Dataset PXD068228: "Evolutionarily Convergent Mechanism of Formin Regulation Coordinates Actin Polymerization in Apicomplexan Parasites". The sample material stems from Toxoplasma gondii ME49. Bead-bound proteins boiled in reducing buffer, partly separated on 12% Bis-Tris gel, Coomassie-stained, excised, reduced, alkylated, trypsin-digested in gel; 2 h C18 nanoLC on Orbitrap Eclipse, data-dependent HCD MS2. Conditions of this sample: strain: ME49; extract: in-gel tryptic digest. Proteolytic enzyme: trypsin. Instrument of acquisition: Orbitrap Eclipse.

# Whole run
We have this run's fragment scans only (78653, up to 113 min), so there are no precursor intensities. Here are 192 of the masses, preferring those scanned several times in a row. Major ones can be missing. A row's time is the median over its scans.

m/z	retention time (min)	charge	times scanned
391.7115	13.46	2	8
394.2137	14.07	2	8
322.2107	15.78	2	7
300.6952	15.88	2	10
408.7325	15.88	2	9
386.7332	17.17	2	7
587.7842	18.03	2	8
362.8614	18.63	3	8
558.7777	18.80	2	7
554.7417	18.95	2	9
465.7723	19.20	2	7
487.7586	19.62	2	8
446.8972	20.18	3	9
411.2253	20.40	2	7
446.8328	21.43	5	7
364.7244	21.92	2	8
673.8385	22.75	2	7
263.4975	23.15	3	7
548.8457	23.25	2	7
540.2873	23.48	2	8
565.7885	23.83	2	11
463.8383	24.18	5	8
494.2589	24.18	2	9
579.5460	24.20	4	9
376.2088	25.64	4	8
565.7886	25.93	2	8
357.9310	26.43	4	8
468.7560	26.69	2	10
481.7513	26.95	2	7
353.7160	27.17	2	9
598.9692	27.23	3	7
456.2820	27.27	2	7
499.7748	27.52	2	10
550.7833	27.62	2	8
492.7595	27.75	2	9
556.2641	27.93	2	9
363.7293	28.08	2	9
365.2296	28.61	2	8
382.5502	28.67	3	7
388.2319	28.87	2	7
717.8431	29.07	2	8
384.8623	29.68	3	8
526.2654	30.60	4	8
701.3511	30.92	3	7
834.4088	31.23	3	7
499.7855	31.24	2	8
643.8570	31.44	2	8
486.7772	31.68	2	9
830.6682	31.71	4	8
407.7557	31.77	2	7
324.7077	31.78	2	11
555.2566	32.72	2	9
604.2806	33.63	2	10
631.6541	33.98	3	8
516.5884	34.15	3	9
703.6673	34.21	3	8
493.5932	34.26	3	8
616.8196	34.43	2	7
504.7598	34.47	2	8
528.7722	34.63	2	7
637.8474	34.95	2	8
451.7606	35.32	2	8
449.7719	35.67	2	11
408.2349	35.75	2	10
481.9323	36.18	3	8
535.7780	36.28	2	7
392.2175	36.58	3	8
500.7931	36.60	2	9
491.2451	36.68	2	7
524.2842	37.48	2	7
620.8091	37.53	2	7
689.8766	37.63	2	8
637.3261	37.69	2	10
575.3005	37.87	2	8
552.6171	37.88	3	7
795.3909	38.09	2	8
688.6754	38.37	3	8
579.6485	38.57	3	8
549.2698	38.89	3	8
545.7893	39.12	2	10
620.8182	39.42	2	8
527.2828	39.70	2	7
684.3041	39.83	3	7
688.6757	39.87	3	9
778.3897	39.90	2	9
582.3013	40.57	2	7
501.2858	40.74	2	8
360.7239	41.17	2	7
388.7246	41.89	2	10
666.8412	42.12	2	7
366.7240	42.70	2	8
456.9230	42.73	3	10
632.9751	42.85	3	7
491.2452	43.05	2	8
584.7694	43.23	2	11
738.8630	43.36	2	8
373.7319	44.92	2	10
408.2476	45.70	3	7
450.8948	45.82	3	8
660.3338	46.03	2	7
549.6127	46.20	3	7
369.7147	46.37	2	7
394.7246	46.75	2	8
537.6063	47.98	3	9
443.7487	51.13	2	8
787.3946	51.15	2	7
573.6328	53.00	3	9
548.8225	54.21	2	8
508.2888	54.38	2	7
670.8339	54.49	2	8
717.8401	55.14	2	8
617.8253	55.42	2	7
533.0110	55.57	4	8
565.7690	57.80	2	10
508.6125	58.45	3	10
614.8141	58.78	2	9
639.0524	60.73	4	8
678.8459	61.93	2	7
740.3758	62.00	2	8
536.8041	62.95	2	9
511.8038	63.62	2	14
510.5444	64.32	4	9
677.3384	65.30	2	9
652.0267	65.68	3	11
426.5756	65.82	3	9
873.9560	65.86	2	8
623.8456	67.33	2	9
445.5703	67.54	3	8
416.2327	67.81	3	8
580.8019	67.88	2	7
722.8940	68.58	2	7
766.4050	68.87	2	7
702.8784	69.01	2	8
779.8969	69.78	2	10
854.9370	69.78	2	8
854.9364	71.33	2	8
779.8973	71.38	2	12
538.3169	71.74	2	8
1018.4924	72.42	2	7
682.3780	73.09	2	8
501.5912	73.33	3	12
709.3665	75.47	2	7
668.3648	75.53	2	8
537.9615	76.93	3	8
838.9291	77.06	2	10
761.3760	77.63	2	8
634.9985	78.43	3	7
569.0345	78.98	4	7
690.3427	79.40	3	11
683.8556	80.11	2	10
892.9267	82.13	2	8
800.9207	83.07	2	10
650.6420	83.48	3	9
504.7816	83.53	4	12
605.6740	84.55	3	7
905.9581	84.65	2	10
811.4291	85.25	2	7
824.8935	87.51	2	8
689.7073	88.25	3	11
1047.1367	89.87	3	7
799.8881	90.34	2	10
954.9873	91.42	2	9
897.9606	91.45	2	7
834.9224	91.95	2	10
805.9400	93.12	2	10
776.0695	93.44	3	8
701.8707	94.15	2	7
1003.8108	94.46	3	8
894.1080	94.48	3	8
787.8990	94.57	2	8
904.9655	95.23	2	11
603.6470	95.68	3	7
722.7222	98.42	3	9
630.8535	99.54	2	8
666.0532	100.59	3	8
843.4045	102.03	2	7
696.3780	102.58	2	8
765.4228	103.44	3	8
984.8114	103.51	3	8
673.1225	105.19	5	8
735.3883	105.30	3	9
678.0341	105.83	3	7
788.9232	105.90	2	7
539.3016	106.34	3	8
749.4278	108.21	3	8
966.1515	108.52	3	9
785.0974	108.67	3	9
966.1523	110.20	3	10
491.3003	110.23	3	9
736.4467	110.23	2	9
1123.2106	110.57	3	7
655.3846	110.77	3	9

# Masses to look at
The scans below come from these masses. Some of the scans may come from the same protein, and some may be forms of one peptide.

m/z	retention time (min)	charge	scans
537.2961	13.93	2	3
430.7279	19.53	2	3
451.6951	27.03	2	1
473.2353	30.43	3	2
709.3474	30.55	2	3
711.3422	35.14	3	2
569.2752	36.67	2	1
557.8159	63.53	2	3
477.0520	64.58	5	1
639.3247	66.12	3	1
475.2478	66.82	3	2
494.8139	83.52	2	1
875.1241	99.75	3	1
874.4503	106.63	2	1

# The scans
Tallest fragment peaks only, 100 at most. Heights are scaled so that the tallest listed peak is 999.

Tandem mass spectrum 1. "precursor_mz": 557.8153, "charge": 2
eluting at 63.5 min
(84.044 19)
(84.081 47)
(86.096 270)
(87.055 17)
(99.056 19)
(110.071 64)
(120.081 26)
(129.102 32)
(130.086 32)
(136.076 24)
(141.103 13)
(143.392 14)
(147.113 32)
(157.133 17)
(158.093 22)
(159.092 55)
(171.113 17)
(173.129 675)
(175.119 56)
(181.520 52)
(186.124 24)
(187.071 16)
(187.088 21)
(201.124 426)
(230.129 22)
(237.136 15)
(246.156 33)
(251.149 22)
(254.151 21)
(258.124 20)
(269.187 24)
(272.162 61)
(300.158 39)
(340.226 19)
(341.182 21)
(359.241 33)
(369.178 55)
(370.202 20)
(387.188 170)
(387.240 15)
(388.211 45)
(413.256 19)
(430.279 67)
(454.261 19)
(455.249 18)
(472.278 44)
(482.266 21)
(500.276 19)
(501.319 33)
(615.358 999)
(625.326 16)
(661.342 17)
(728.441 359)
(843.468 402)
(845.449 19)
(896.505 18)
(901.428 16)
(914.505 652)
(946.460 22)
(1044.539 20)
Explained peaks: y1 (175.119) | y2 (246.156) | y3 (359.241) | y4 (430.279) | y5 (501.319) | y7 (615.358) | y8 (728.441) | y9 (843.468) | y10 (914.505) | b2 (201.124) | b3 (272.162) | b4 (387.188) | b5 (500.276) | y1-NH3 (158.093) | y4-NH3 (413.256) | y10-H2O (896.505) | b3-H2O (254.151) | b4-H2O (369.178) | b5-H2O (482.266) | a2 (173.129) | a5 (472.278) | internal LG (171.113) | internal AD (187.071) | internal LAD (300.158) | immonium L/I (86.096)
Putative IDs:
* SLADLGGAALAR	99%

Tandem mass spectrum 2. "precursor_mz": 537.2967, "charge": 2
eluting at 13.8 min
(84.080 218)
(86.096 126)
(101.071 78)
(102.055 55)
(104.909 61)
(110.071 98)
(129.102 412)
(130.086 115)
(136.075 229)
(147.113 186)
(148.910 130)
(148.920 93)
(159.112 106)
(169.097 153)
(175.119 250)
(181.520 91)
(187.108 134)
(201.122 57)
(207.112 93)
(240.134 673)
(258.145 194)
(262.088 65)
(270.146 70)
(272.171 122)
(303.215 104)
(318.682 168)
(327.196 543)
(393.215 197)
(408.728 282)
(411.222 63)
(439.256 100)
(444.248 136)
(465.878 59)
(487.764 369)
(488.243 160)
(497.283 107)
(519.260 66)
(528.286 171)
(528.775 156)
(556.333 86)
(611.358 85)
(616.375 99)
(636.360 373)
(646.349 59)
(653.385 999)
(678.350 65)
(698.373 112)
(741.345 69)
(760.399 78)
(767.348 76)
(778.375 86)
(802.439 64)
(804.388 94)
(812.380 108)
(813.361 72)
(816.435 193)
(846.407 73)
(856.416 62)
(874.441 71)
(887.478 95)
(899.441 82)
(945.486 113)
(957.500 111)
Explained peaks: y1 (175.119) | y2 (272.171) | y5 (556.333) | y6 (653.385) | y6^2+ (327.196) | y7^2+ (408.728) | y8 (887.478) | y8^2+ (444.248) | y9^2+ (487.764) | b2 (187.108) | b3 (258.145) | y6-NH3 (636.360) | y6-NH3^2+ (318.682) | y9-NH3 (957.500) | b2-H2O (169.097) | b3-H2O (240.134) | a2 (159.112) | precursor-H2O^2+ (528.286) | immonium Y (136.075)
Putative IDs:
* VSAYPAGRPR	99%

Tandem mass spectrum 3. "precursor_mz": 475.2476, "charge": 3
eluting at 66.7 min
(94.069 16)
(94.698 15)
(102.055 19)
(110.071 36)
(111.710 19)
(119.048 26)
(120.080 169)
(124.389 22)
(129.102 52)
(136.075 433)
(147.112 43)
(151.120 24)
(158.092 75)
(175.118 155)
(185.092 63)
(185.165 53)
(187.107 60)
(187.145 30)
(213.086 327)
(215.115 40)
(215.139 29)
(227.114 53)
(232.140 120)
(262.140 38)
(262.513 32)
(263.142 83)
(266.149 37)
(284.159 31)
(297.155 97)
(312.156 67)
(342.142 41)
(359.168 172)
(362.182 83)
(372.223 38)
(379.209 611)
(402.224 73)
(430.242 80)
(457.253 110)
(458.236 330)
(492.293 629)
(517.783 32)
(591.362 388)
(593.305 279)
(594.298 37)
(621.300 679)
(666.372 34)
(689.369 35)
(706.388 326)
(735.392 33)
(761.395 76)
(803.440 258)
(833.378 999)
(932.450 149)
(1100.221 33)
Explained peaks: y1 (175.118) | y2 (232.140) | y3 (379.209) | y4 (492.293) | y5 (591.362) | y6 (706.388) | y7 (803.440) | y7^2+ (402.224) | b3 (359.168) | b4 (458.236) | b5 (621.300) | b7 (833.378) | b8 (932.450) | y1-NH3 (158.092) | y2-NH3 (215.115) | y3-NH3 (362.182) | b2-NH3 (227.114) | b3-NH3 (342.142) | a4 (430.242) | a5 (593.305) | internal PD-CO (185.092) | internal PD (213.086) | internal PDV (312.156) | immonium F (120.080) | immonium Y (136.075)
Putative IDs:
* SRDVYPDVLFGR	99%

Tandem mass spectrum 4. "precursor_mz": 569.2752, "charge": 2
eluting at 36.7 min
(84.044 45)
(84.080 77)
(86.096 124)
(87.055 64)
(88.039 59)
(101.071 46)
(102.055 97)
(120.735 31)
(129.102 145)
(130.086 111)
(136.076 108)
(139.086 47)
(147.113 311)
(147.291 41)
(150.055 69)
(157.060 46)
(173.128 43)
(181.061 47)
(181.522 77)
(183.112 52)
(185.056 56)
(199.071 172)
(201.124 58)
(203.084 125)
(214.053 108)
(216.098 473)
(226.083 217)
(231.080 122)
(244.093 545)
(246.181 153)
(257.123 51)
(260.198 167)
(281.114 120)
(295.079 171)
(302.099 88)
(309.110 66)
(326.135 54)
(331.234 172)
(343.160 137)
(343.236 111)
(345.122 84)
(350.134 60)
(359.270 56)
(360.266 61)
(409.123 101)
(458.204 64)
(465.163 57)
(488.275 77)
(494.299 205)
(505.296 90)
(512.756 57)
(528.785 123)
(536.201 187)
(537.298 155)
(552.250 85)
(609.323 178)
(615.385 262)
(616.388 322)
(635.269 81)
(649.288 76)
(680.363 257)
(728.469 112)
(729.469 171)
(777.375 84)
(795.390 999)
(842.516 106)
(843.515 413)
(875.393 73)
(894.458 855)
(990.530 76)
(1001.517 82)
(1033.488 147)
Explained peaks: y1 (147.113) | y2 (260.198) | y3 (331.234) | y4 (494.299) | y5 (609.323) | y6 (680.363) | y7 (795.390) | y8 (894.458) | b2 (244.093) | b3 (343.160) | y1-H2O (129.102) | y1-NH3 (130.086) | y7-H2O (777.375) | b2-H2O (226.083) | b3-NH3 (326.135) | a1 (87.055) | a2 (216.098) | internal DAD (302.099) | internal ADY (350.134) | internal DADY (465.163) | immonium E-H2O (84.044) | immonium K-NH3 (84.080) | immonium L/I (86.096) | immonium D (88.039) | immonium E (102.055) | immonium Y (136.076)
Putative IDs:
* NEVDADYALK	99%
Probably mixed in: M[+15.9949]M[+15.9949]NLGAQLVK, 2+, precursor 568.79. Ions: y2 (246.181) | b2 (295.079) | b3 (409.123) | y6 (615.385) | y7 (728.469) | y8 (842.516)

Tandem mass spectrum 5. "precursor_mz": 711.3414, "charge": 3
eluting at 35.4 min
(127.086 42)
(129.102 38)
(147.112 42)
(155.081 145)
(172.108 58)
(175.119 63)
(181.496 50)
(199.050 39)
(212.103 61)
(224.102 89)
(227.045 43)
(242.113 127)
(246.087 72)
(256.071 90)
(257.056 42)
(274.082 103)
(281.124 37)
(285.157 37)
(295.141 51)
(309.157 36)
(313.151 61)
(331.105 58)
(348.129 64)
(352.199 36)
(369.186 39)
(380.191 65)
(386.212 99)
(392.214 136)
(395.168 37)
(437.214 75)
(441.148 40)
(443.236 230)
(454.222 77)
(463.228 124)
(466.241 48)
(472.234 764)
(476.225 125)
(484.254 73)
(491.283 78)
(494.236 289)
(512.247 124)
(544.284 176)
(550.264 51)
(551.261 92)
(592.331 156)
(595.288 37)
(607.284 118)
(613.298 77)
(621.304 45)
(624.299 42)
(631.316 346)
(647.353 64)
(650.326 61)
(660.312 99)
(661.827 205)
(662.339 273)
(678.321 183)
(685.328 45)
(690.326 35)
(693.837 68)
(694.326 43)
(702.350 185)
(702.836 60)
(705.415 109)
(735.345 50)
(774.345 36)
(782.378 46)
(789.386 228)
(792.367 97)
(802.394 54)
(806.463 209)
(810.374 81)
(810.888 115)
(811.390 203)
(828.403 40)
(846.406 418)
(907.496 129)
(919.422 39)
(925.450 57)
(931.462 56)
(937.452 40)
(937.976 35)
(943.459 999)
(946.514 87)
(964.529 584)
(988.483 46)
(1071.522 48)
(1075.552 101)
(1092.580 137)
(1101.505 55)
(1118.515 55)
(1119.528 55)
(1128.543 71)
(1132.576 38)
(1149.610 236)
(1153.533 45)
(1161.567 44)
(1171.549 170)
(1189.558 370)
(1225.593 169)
Explained peaks: y1 (175.119) | y4 (386.212) | y5 (443.236) | y6 (544.284) | y7 (631.316) | y8 (702.350) | y9 (789.386) | y10 (846.406) | y11 (943.459) | y11^2+ (472.234) | y13 (1071.522) | y14 (1128.543) | y15 (1225.593) | y15^2+ (613.298) | y16^2+ (661.827) | y19^2+ (782.378) | y20^2+ (810.888) | y23^2+ (937.452) | b7 (512.247) | b11 (810.374) | b15 (1118.515) | b16 (1189.558) | y4-NH3 (369.186) | y8-NH3 (685.328) | y10-H2O (828.403) | y11-H2O (925.450) | y11-H2O^2+ (463.228) | b6-H2O (395.168) | b7-H2O (494.236) | b8-H2O (551.261) | b10-H2O (735.345) | b11-H2O (792.367) | b16-H2O (1171.549) | a7 (484.254) | a16 (1161.567) | internal GP-CO (127.086) | internal GP (155.081) | internal GPG (212.103) | internal SGP-H2O (224.102) | internal SGP (242.113) | internal GPPG (309.157) | internal APGS (313.151) | internal PPGGA (380.191) | internal PGGAPG (437.214) | y20^2+ M+1 (811.390) | b15 M+1 (1119.528)
Putative IDs:
* GGSGPGVGPSGPPGGAPGSASTGPGGR	99%

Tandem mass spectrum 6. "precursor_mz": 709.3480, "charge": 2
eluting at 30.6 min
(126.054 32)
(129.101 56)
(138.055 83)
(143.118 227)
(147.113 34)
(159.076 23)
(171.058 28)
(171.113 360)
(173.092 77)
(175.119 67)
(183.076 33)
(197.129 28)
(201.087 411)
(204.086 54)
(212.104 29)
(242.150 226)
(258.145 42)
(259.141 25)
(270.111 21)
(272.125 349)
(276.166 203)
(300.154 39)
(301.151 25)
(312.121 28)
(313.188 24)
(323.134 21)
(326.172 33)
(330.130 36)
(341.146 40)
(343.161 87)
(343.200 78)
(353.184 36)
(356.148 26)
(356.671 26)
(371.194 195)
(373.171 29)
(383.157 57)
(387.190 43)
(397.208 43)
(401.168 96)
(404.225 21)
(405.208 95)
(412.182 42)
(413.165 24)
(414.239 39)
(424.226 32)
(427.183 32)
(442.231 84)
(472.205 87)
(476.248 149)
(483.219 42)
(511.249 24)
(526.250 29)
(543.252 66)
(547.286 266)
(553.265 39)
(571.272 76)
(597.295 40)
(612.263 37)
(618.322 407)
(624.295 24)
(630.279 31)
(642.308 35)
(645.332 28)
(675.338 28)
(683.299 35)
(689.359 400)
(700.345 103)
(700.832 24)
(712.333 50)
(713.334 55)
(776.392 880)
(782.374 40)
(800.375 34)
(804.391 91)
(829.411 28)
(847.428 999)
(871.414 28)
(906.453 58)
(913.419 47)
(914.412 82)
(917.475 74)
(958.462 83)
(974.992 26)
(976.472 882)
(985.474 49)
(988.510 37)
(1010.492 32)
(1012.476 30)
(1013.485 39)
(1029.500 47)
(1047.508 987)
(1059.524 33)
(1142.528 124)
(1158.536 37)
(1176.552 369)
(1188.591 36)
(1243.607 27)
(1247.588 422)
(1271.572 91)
Explained peaks: y1 (175.119) | y2 (276.166) | y3 (405.208) | y4 (476.248) | y5 (547.286) | y6 (618.322) | y7 (689.359) | y8 (776.392) | y9 (847.428) | y10 (976.472) | y11 (1047.508) | y12 (1176.552) | y13 (1247.588) | y13^2+ (624.295) | b2 (171.113) | b3 (242.150) | b4 (371.194) | b5 (442.231) | b6 (571.272) | b7 (642.308) | b9 (800.375) | b10 (871.414) | b12 (1013.485) | b13 (1142.528) | y2-NH3 (259.141) | y9-H2O (829.411) | y10-H2O (958.462) | y11-H2O (1029.500) | y12-H2O (1158.536) | b4-H2O (353.184) | b6-H2O (553.265) | b9-H2O (782.374) | a2 (143.118) | a4 (343.200) | precursor-H2O^2+ (700.345) | precursor-NH3^2+ (700.832) | internal AS (159.076) | internal AE-CO (173.092) | internal AE-H2O (183.076) | internal AE (201.087) | internal AEA (272.125) | internal VAE (300.154) | internal ASAA (301.151) | internal EAE-H2O (312.121) | internal EAE (330.130) | internal AAAE (343.161) | internal AAET (373.171) | internal AEAE (401.168)
Putative IDs:
* AVAEAEASAAAAETR	99%

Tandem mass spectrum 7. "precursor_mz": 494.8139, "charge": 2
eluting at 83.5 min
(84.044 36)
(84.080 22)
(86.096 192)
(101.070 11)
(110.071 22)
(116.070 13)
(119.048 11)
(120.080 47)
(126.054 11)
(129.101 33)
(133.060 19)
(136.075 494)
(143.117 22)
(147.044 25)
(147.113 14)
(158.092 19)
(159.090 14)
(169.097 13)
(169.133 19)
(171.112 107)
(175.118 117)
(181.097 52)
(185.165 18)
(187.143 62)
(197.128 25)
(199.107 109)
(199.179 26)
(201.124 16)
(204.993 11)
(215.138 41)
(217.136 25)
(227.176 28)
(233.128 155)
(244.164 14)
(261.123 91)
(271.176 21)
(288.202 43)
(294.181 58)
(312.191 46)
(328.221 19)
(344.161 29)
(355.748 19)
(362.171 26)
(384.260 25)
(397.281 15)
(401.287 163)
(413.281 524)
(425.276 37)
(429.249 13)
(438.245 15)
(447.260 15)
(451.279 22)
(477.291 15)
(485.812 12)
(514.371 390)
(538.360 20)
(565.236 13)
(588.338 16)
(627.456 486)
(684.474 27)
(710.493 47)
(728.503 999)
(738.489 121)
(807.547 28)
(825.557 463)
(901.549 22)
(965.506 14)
Explained peaks: y1 (175.118) | y2 (288.202) | y3 (401.287) | y4 (514.371) | y5 (627.456) | y6 (728.503) | y7 (825.557) | y7^2+ (413.281) | b2 (261.123) | b3 (362.171) | b5 (588.338) | y1-NH3 (158.092) | y2-NH3 (271.176) | y3-NH3 (384.260) | y6-H2O (710.493) | y6-H2O^2+ (355.748) | y7-H2O (807.547) | b3-H2O (344.161) | a2 (233.128) | precursor-H2O^2+ (485.812) | internal PT-CO (171.112) | internal PT-H2O (181.097) | internal TL-CO (187.143) | internal TL-H2O (197.128) | internal PT (199.107) | internal LL-CO (199.179) | internal TL (215.138) | internal LL (227.176) | internal PTL-H2O (294.181) | internal PTL (312.191) | internal TLL (328.221) | internal PTLL (425.276) | internal PTLLL (538.360) | immonium L/I (86.096) | immonium Y (136.075)
Putative IDs:
* YPTLLLLR	99%

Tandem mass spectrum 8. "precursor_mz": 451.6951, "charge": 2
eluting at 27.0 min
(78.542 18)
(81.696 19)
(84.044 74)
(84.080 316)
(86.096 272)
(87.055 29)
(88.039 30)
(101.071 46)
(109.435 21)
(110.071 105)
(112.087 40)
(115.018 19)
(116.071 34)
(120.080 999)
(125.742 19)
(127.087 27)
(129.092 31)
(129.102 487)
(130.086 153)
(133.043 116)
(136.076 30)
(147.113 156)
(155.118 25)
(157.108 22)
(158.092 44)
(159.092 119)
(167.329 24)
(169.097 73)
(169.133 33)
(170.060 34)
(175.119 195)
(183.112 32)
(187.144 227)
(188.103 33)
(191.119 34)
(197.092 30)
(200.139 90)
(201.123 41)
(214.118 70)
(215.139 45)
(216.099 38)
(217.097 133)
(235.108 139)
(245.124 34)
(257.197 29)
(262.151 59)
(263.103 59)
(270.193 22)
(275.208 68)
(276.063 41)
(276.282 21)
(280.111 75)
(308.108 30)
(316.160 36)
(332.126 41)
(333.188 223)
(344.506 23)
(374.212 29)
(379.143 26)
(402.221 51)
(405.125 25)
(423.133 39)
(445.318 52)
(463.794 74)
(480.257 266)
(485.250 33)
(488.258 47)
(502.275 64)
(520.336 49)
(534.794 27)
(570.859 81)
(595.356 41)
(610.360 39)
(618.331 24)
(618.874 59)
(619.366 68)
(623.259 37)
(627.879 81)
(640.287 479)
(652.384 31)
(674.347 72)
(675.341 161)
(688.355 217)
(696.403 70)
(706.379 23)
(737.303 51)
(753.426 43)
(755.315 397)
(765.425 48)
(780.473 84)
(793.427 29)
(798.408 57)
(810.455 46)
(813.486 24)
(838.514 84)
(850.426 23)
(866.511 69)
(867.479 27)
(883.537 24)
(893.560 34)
Explained peaks: y1 (175.119) | y2 (262.151) | y3 (333.188) | y4 (480.257) | y5 (640.287) | y6 (755.315) | b2 (263.103) | b3 (423.133) | y1-H2O (157.108) | y1-NH3 (158.092) | y2-NH3 (245.124) | y3-NH3 (316.160) | y5-NH3 (623.259) | y6-H2O (737.303) | b3-H2O (405.125) | a2 (235.108) | internal C[+57.0215]FA (379.143) | immonium D (88.039) | immonium R-NH3 (112.087) | immonium F (120.080) | immonium C(cam) (133.043)
Putative IDs:
* FDC[+57.0215]FASR	99%

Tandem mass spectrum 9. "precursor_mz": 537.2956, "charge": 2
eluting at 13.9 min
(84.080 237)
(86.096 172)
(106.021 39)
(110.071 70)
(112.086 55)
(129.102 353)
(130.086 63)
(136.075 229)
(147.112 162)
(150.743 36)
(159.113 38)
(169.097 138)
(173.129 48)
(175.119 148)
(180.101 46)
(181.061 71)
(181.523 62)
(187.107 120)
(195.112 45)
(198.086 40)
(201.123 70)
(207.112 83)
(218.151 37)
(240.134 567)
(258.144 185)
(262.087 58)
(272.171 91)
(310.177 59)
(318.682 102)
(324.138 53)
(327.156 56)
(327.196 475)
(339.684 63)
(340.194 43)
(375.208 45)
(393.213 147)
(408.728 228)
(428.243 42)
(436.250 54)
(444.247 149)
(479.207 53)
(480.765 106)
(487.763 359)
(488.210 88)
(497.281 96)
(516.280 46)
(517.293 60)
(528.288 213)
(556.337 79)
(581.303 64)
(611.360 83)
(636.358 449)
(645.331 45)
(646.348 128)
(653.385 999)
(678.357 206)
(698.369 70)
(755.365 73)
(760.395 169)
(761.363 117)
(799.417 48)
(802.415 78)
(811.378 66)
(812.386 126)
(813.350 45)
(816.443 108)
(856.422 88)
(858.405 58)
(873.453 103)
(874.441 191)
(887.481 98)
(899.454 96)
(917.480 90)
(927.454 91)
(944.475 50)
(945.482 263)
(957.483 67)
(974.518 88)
The same precursor as scan 2 and at about the same time. Recurring here: that scan's y2, y5, y6, y6^2+, y7^2+, y8, y8^2+ and y9^2+.
Explained peaks: y1 (175.119) | y2 (272.171) | y5 (556.337) | y6 (653.385) | y6^2+ (327.196) | y7 (816.443) | y7^2+ (408.728) | y8 (887.481) | y8^2+ (444.247) | y9 (974.518) | y9^2+ (487.763) | b2 (187.107) | b3 (258.144) | b8 (802.415) | y6-NH3 (636.358) | y6-NH3^2+ (318.682) | y7-NH3 (799.417) | y9-NH3 (957.483) | b2-H2O (169.097) | b3-H2O (240.134) | a2 (159.113) | precursor-H2O^2+ (528.288) | immonium R-NH3 (112.086) | immonium Y (136.075)
Putative IDs:
* VSAYPAGRPR	99%

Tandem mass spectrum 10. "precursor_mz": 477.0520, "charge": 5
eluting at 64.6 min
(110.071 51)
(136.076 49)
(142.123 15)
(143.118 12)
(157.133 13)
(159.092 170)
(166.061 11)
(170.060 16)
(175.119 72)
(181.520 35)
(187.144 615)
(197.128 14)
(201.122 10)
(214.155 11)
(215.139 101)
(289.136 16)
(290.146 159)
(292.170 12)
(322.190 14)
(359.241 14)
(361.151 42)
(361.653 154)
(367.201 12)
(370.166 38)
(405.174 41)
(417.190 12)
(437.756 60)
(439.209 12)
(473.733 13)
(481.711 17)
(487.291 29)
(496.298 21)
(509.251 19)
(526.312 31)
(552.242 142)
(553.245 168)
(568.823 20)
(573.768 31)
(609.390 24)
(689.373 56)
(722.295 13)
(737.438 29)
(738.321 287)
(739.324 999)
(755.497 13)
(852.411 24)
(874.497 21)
Explained peaks: y1 (175.119) | y3 (359.241) | y4 (496.298) | y5 (609.390) | y6 (737.438) | y7 (874.497) | y7^2+ (437.756) | y7^3+ (292.170) | y8^2+ (487.291) | y9^2+ (568.823) | b3 (322.190) | b9^2+ (473.733) | b10^2+ (509.251) | b11^2+ (573.768) | a2 (157.133) | immonium H (110.071) | immonium Y (136.076)
Putative IDs:
* ALHGPFHDAAEVYVHQIHALR	90%

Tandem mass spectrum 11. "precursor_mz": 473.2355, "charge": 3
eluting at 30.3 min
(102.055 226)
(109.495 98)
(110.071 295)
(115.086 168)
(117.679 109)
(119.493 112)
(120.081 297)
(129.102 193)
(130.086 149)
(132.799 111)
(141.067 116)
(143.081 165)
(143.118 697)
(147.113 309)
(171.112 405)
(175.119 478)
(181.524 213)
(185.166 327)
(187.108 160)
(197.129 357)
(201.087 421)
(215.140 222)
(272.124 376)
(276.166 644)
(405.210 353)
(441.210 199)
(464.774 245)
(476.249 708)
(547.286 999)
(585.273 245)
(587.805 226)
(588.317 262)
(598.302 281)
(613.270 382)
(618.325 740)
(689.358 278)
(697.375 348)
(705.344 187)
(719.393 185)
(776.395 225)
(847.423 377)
The same neutral mass as scan 6, at another charge and at about the same time. Recurring here: scan 6's y2, y3, y4, y5, y6, y7, y8 and y9.
Explained peaks: y1 (175.119) | y2 (276.166) | y3 (405.210) | y4 (476.249) | y5 (547.286) | y6 (618.325) | y7 (689.358) | y8 (776.395) | y9 (847.423) | b2 (171.112) | a2 (143.118) | internal AA-CO (115.086) | internal AA (143.081) | internal AE (201.087) | internal AEA (272.124) | immonium E (102.055)
Putative IDs:
* AVAEAEASAAAAETR	99%

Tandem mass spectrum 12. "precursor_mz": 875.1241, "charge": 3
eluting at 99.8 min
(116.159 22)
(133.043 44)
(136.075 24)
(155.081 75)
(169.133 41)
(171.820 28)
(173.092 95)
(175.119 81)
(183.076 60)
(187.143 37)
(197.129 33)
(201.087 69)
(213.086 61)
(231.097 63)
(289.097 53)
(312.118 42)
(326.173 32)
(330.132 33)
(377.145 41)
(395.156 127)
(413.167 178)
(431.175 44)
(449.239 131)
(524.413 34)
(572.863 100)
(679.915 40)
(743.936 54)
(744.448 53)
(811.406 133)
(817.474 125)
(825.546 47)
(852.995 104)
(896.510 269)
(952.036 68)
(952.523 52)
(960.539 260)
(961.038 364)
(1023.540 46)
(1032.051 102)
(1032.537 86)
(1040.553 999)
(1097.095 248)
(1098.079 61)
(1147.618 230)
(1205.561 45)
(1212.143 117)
Explained peaks: y1 (175.119) | y9^2+ (572.863) | y11^2+ (679.915) | y12^2+ (743.936) | y13^2+ (817.474) | y14^2+ (852.995) | y15^2+ (896.510) | y16^2+ (960.539) | y17^2+ (1040.553) | y18^2+ (1097.095) | y19^2+ (1147.618) | y20^2+ (1212.143) | b2 (201.087) | b3 (330.132) | b4 (431.175) | b2-H2O (183.076) | b3-H2O (312.118) | b4-H2O (413.167) | a2 (173.092) | internal ET-H2O (213.086) | internal ET (231.097) | internal C[+57.0215]Q (289.097) | immonium C(cam) (133.043) | immonium Y (136.075) | y16^2+ M+1 (961.038)
Putative IDs:
* EAETIC[+57.0215]QSAFQVDRYPTLLLLR	99%

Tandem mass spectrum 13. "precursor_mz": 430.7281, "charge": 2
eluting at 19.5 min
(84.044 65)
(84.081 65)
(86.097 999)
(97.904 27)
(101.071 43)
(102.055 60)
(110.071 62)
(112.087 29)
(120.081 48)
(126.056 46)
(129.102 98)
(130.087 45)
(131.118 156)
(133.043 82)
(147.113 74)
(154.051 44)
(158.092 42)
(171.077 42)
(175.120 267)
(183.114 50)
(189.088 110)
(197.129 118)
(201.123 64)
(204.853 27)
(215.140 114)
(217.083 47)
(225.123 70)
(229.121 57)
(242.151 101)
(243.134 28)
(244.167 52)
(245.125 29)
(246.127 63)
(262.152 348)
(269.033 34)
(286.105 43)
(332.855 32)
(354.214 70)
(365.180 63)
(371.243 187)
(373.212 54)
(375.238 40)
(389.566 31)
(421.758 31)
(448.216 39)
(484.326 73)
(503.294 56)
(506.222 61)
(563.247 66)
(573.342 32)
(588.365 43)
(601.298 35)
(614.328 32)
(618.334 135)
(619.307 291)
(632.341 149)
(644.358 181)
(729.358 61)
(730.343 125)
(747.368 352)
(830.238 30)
Explained peaks: y1 (175.120) | y2 (262.152) | y4 (506.222) | y5 (619.307) | y6 (747.368) | b2 (242.151) | y1-NH3 (158.092) | y2-NH3 (245.125) | y5-H2O (601.298) | y6-H2O (729.358) | y6-NH3 (730.343) | y6-H2O^2+ (365.180) | b2-NH3 (225.123) | internal LE-CO (215.140) | internal LE (243.134) | immonium E-H2O (84.044) | immonium L/I (86.097) | immonium Q (101.071) | immonium E (102.055) | immonium R-NH3 (112.087)
Putative IDs:
* LQLEDSR	98%

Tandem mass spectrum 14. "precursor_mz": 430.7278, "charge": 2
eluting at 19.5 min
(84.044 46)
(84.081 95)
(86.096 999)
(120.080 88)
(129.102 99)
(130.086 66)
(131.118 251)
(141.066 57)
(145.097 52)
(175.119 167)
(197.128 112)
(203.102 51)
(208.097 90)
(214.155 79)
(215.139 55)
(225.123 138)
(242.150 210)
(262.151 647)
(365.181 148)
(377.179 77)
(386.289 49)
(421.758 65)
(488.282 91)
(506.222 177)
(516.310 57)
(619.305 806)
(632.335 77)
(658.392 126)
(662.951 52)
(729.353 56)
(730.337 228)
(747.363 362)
Same precursor as scan 13 and at about the same time. Shared peaks include that scan's b2, y1, y2, y4, y5 and y6.
Explained peaks: y1 (175.119) | y2 (262.151) | y3 (377.179) | y4 (506.222) | y5 (619.305) | y6 (747.363) | b2 (242.150) | y6-H2O (729.353) | y6-NH3 (730.337) | y6-H2O^2+ (365.181) | b2-NH3 (225.123) | a2 (214.155) | immonium E-H2O (84.044) | immonium L/I (86.096)
Putative IDs:
* LQLEDSR	99%

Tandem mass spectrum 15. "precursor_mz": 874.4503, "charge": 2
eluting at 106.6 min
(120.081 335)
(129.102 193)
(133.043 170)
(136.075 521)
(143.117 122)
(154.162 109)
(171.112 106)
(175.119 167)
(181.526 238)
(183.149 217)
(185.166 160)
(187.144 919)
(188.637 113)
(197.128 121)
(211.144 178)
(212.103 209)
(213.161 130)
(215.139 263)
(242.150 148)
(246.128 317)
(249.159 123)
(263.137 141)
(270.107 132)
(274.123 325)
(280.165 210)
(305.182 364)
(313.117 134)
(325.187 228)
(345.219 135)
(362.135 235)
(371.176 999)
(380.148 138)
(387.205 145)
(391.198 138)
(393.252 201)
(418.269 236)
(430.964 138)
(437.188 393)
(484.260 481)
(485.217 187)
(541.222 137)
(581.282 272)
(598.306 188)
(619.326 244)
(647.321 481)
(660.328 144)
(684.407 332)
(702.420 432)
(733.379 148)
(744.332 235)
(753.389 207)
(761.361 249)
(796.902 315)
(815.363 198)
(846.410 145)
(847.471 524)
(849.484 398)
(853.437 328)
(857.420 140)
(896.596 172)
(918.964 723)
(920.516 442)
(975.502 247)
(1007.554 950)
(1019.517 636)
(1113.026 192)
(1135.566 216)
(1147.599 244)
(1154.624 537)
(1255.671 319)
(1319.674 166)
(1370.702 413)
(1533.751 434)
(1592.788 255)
Explained peaks: y3 (305.182) | y4 (418.269) | y7 (702.420) | y8 (849.484) | y9 (920.516) | y10 (1007.554) | y11 (1154.624) | y12 (1255.671) | y13 (1370.702) | y14 (1533.751) | b2 (215.139) | y1-H2O (129.102) | y7-H2O (684.407) | y12-H2O^2+ (619.326) | b2-H2O (197.128) | a2 (187.144) | internal YDT-H2O (362.135) | internal YDT (380.148) | immonium F (120.081) | immonium Y (136.075)
Putative IDs:
* TIYDTFSAFGNIISAK	99%

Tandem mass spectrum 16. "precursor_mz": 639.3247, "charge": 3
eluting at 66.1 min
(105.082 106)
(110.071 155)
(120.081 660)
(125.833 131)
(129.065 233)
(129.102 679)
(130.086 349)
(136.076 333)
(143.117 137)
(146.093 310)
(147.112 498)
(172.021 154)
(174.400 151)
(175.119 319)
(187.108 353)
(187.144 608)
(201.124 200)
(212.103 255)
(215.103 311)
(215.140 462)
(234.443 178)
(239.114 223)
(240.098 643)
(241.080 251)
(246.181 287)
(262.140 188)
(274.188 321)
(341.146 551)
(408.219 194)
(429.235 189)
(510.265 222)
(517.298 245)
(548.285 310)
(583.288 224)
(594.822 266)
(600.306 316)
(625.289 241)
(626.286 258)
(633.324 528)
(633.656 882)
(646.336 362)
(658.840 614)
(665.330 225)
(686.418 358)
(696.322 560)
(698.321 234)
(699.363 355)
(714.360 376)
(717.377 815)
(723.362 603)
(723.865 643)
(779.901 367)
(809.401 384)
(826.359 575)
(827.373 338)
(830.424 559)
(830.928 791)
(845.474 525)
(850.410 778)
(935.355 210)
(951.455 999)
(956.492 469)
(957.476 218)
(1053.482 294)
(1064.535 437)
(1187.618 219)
Explained peaks: y1 (147.112) | y2 (246.181) | y5 (517.298) | y6 (646.336) | y7 (717.377) | y8 (845.474) | y11 (1187.618) | y12^2+ (658.840) | y13^2+ (723.362) | y14^2+ (779.901) | y15^2+ (830.424) | b5 (600.306) | y1-H2O (129.102) | y1-NH3 (130.086) | y4-NH3 (429.235) | y7-H2O (699.363) | y9-NH3 (956.492) | y13-H2O^2+ (714.360) | b2-H2O (239.114) | b2-NH3 (240.098) | b3-NH3 (341.146) | b7-H2O (826.359) | b9-H2O (1053.482) | b15-NH3^2+ (827.373) | precursor-H2O^3+ (633.324) | precursor-NH3^3+ (633.656) | internal DV-CO (187.108) | internal TL-CO (187.144) | internal DV (215.103) | internal TL (215.140) | y13^2+ M+1 (723.865) | y15^2+ M+1 (830.928)
Putative IDs:
* QQTLEEDVQKAEAEAVK	99%

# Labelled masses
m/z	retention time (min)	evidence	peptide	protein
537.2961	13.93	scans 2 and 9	VSAYPAGRPR	Thioredoxin domain-containing protein (S8F409)
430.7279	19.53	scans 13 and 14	LQLEDSR	Thioredoxin domain-containing protein (S8F409)
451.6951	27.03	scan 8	FDC[+57.0215]FASR	Thioredoxin domain-containing protein (S8F409)
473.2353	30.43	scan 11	AVAEAEASAAAAETR	Thioredoxin domain-containing protein (S8F409)
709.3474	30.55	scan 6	AVAEAEASAAAAETR	Thioredoxin domain-containing protein (S8F409)
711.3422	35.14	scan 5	GGSGPGVGPSGPPGGAPGSASTGPGGR	Splicing factor 3B subunit 4 (S8EX69)
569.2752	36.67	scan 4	NEVDADYALK	Splicing factor 3B subunit 4 (S8EX69)
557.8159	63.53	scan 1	SLADLGGAALAR	Thioredoxin domain-containing protein (S8F409)
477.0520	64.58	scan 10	ALHGPFHDAAEVYVHQIHALR	Thioredoxin domain-containing protein (S8F409)
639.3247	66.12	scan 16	QQTLEEDVQKAEAEAVK	Thioredoxin domain-containing protein (S8F409)
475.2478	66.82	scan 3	SRDVYPDVLFGR	Thioredoxin domain-containing protein (S8F409)
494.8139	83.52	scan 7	YPTLLLLR	Thioredoxin domain-containing protein (S8F409)
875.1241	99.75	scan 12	EAETIC[+57.0215]QSAFQVDRYPTLLLLR	Thioredoxin domain-containing protein (S8F409)
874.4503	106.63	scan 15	TIYDTFSAFGNIISAK	Splicing factor 3B subunit 4 (S8EX69)

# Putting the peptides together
- Scans 1, 2, 3, 6, 7, 8, 9, 10, 11, 12, 13, 14 and 16: 10 peptides of Thioredoxin domain-containing protein (TGME49_258826, S8F409). These scans cover residues 106-126, 143-157, 163-179, 198-257 and 271-280 of its 1014 residues.
- Scans 4, 5 and 15: 3 peptides of Splicing factor 3B subunit 4 (TGME49_224580, S8EX69). These scans cover residues 79-88, 131-146 and 287-313 of its 539 residues.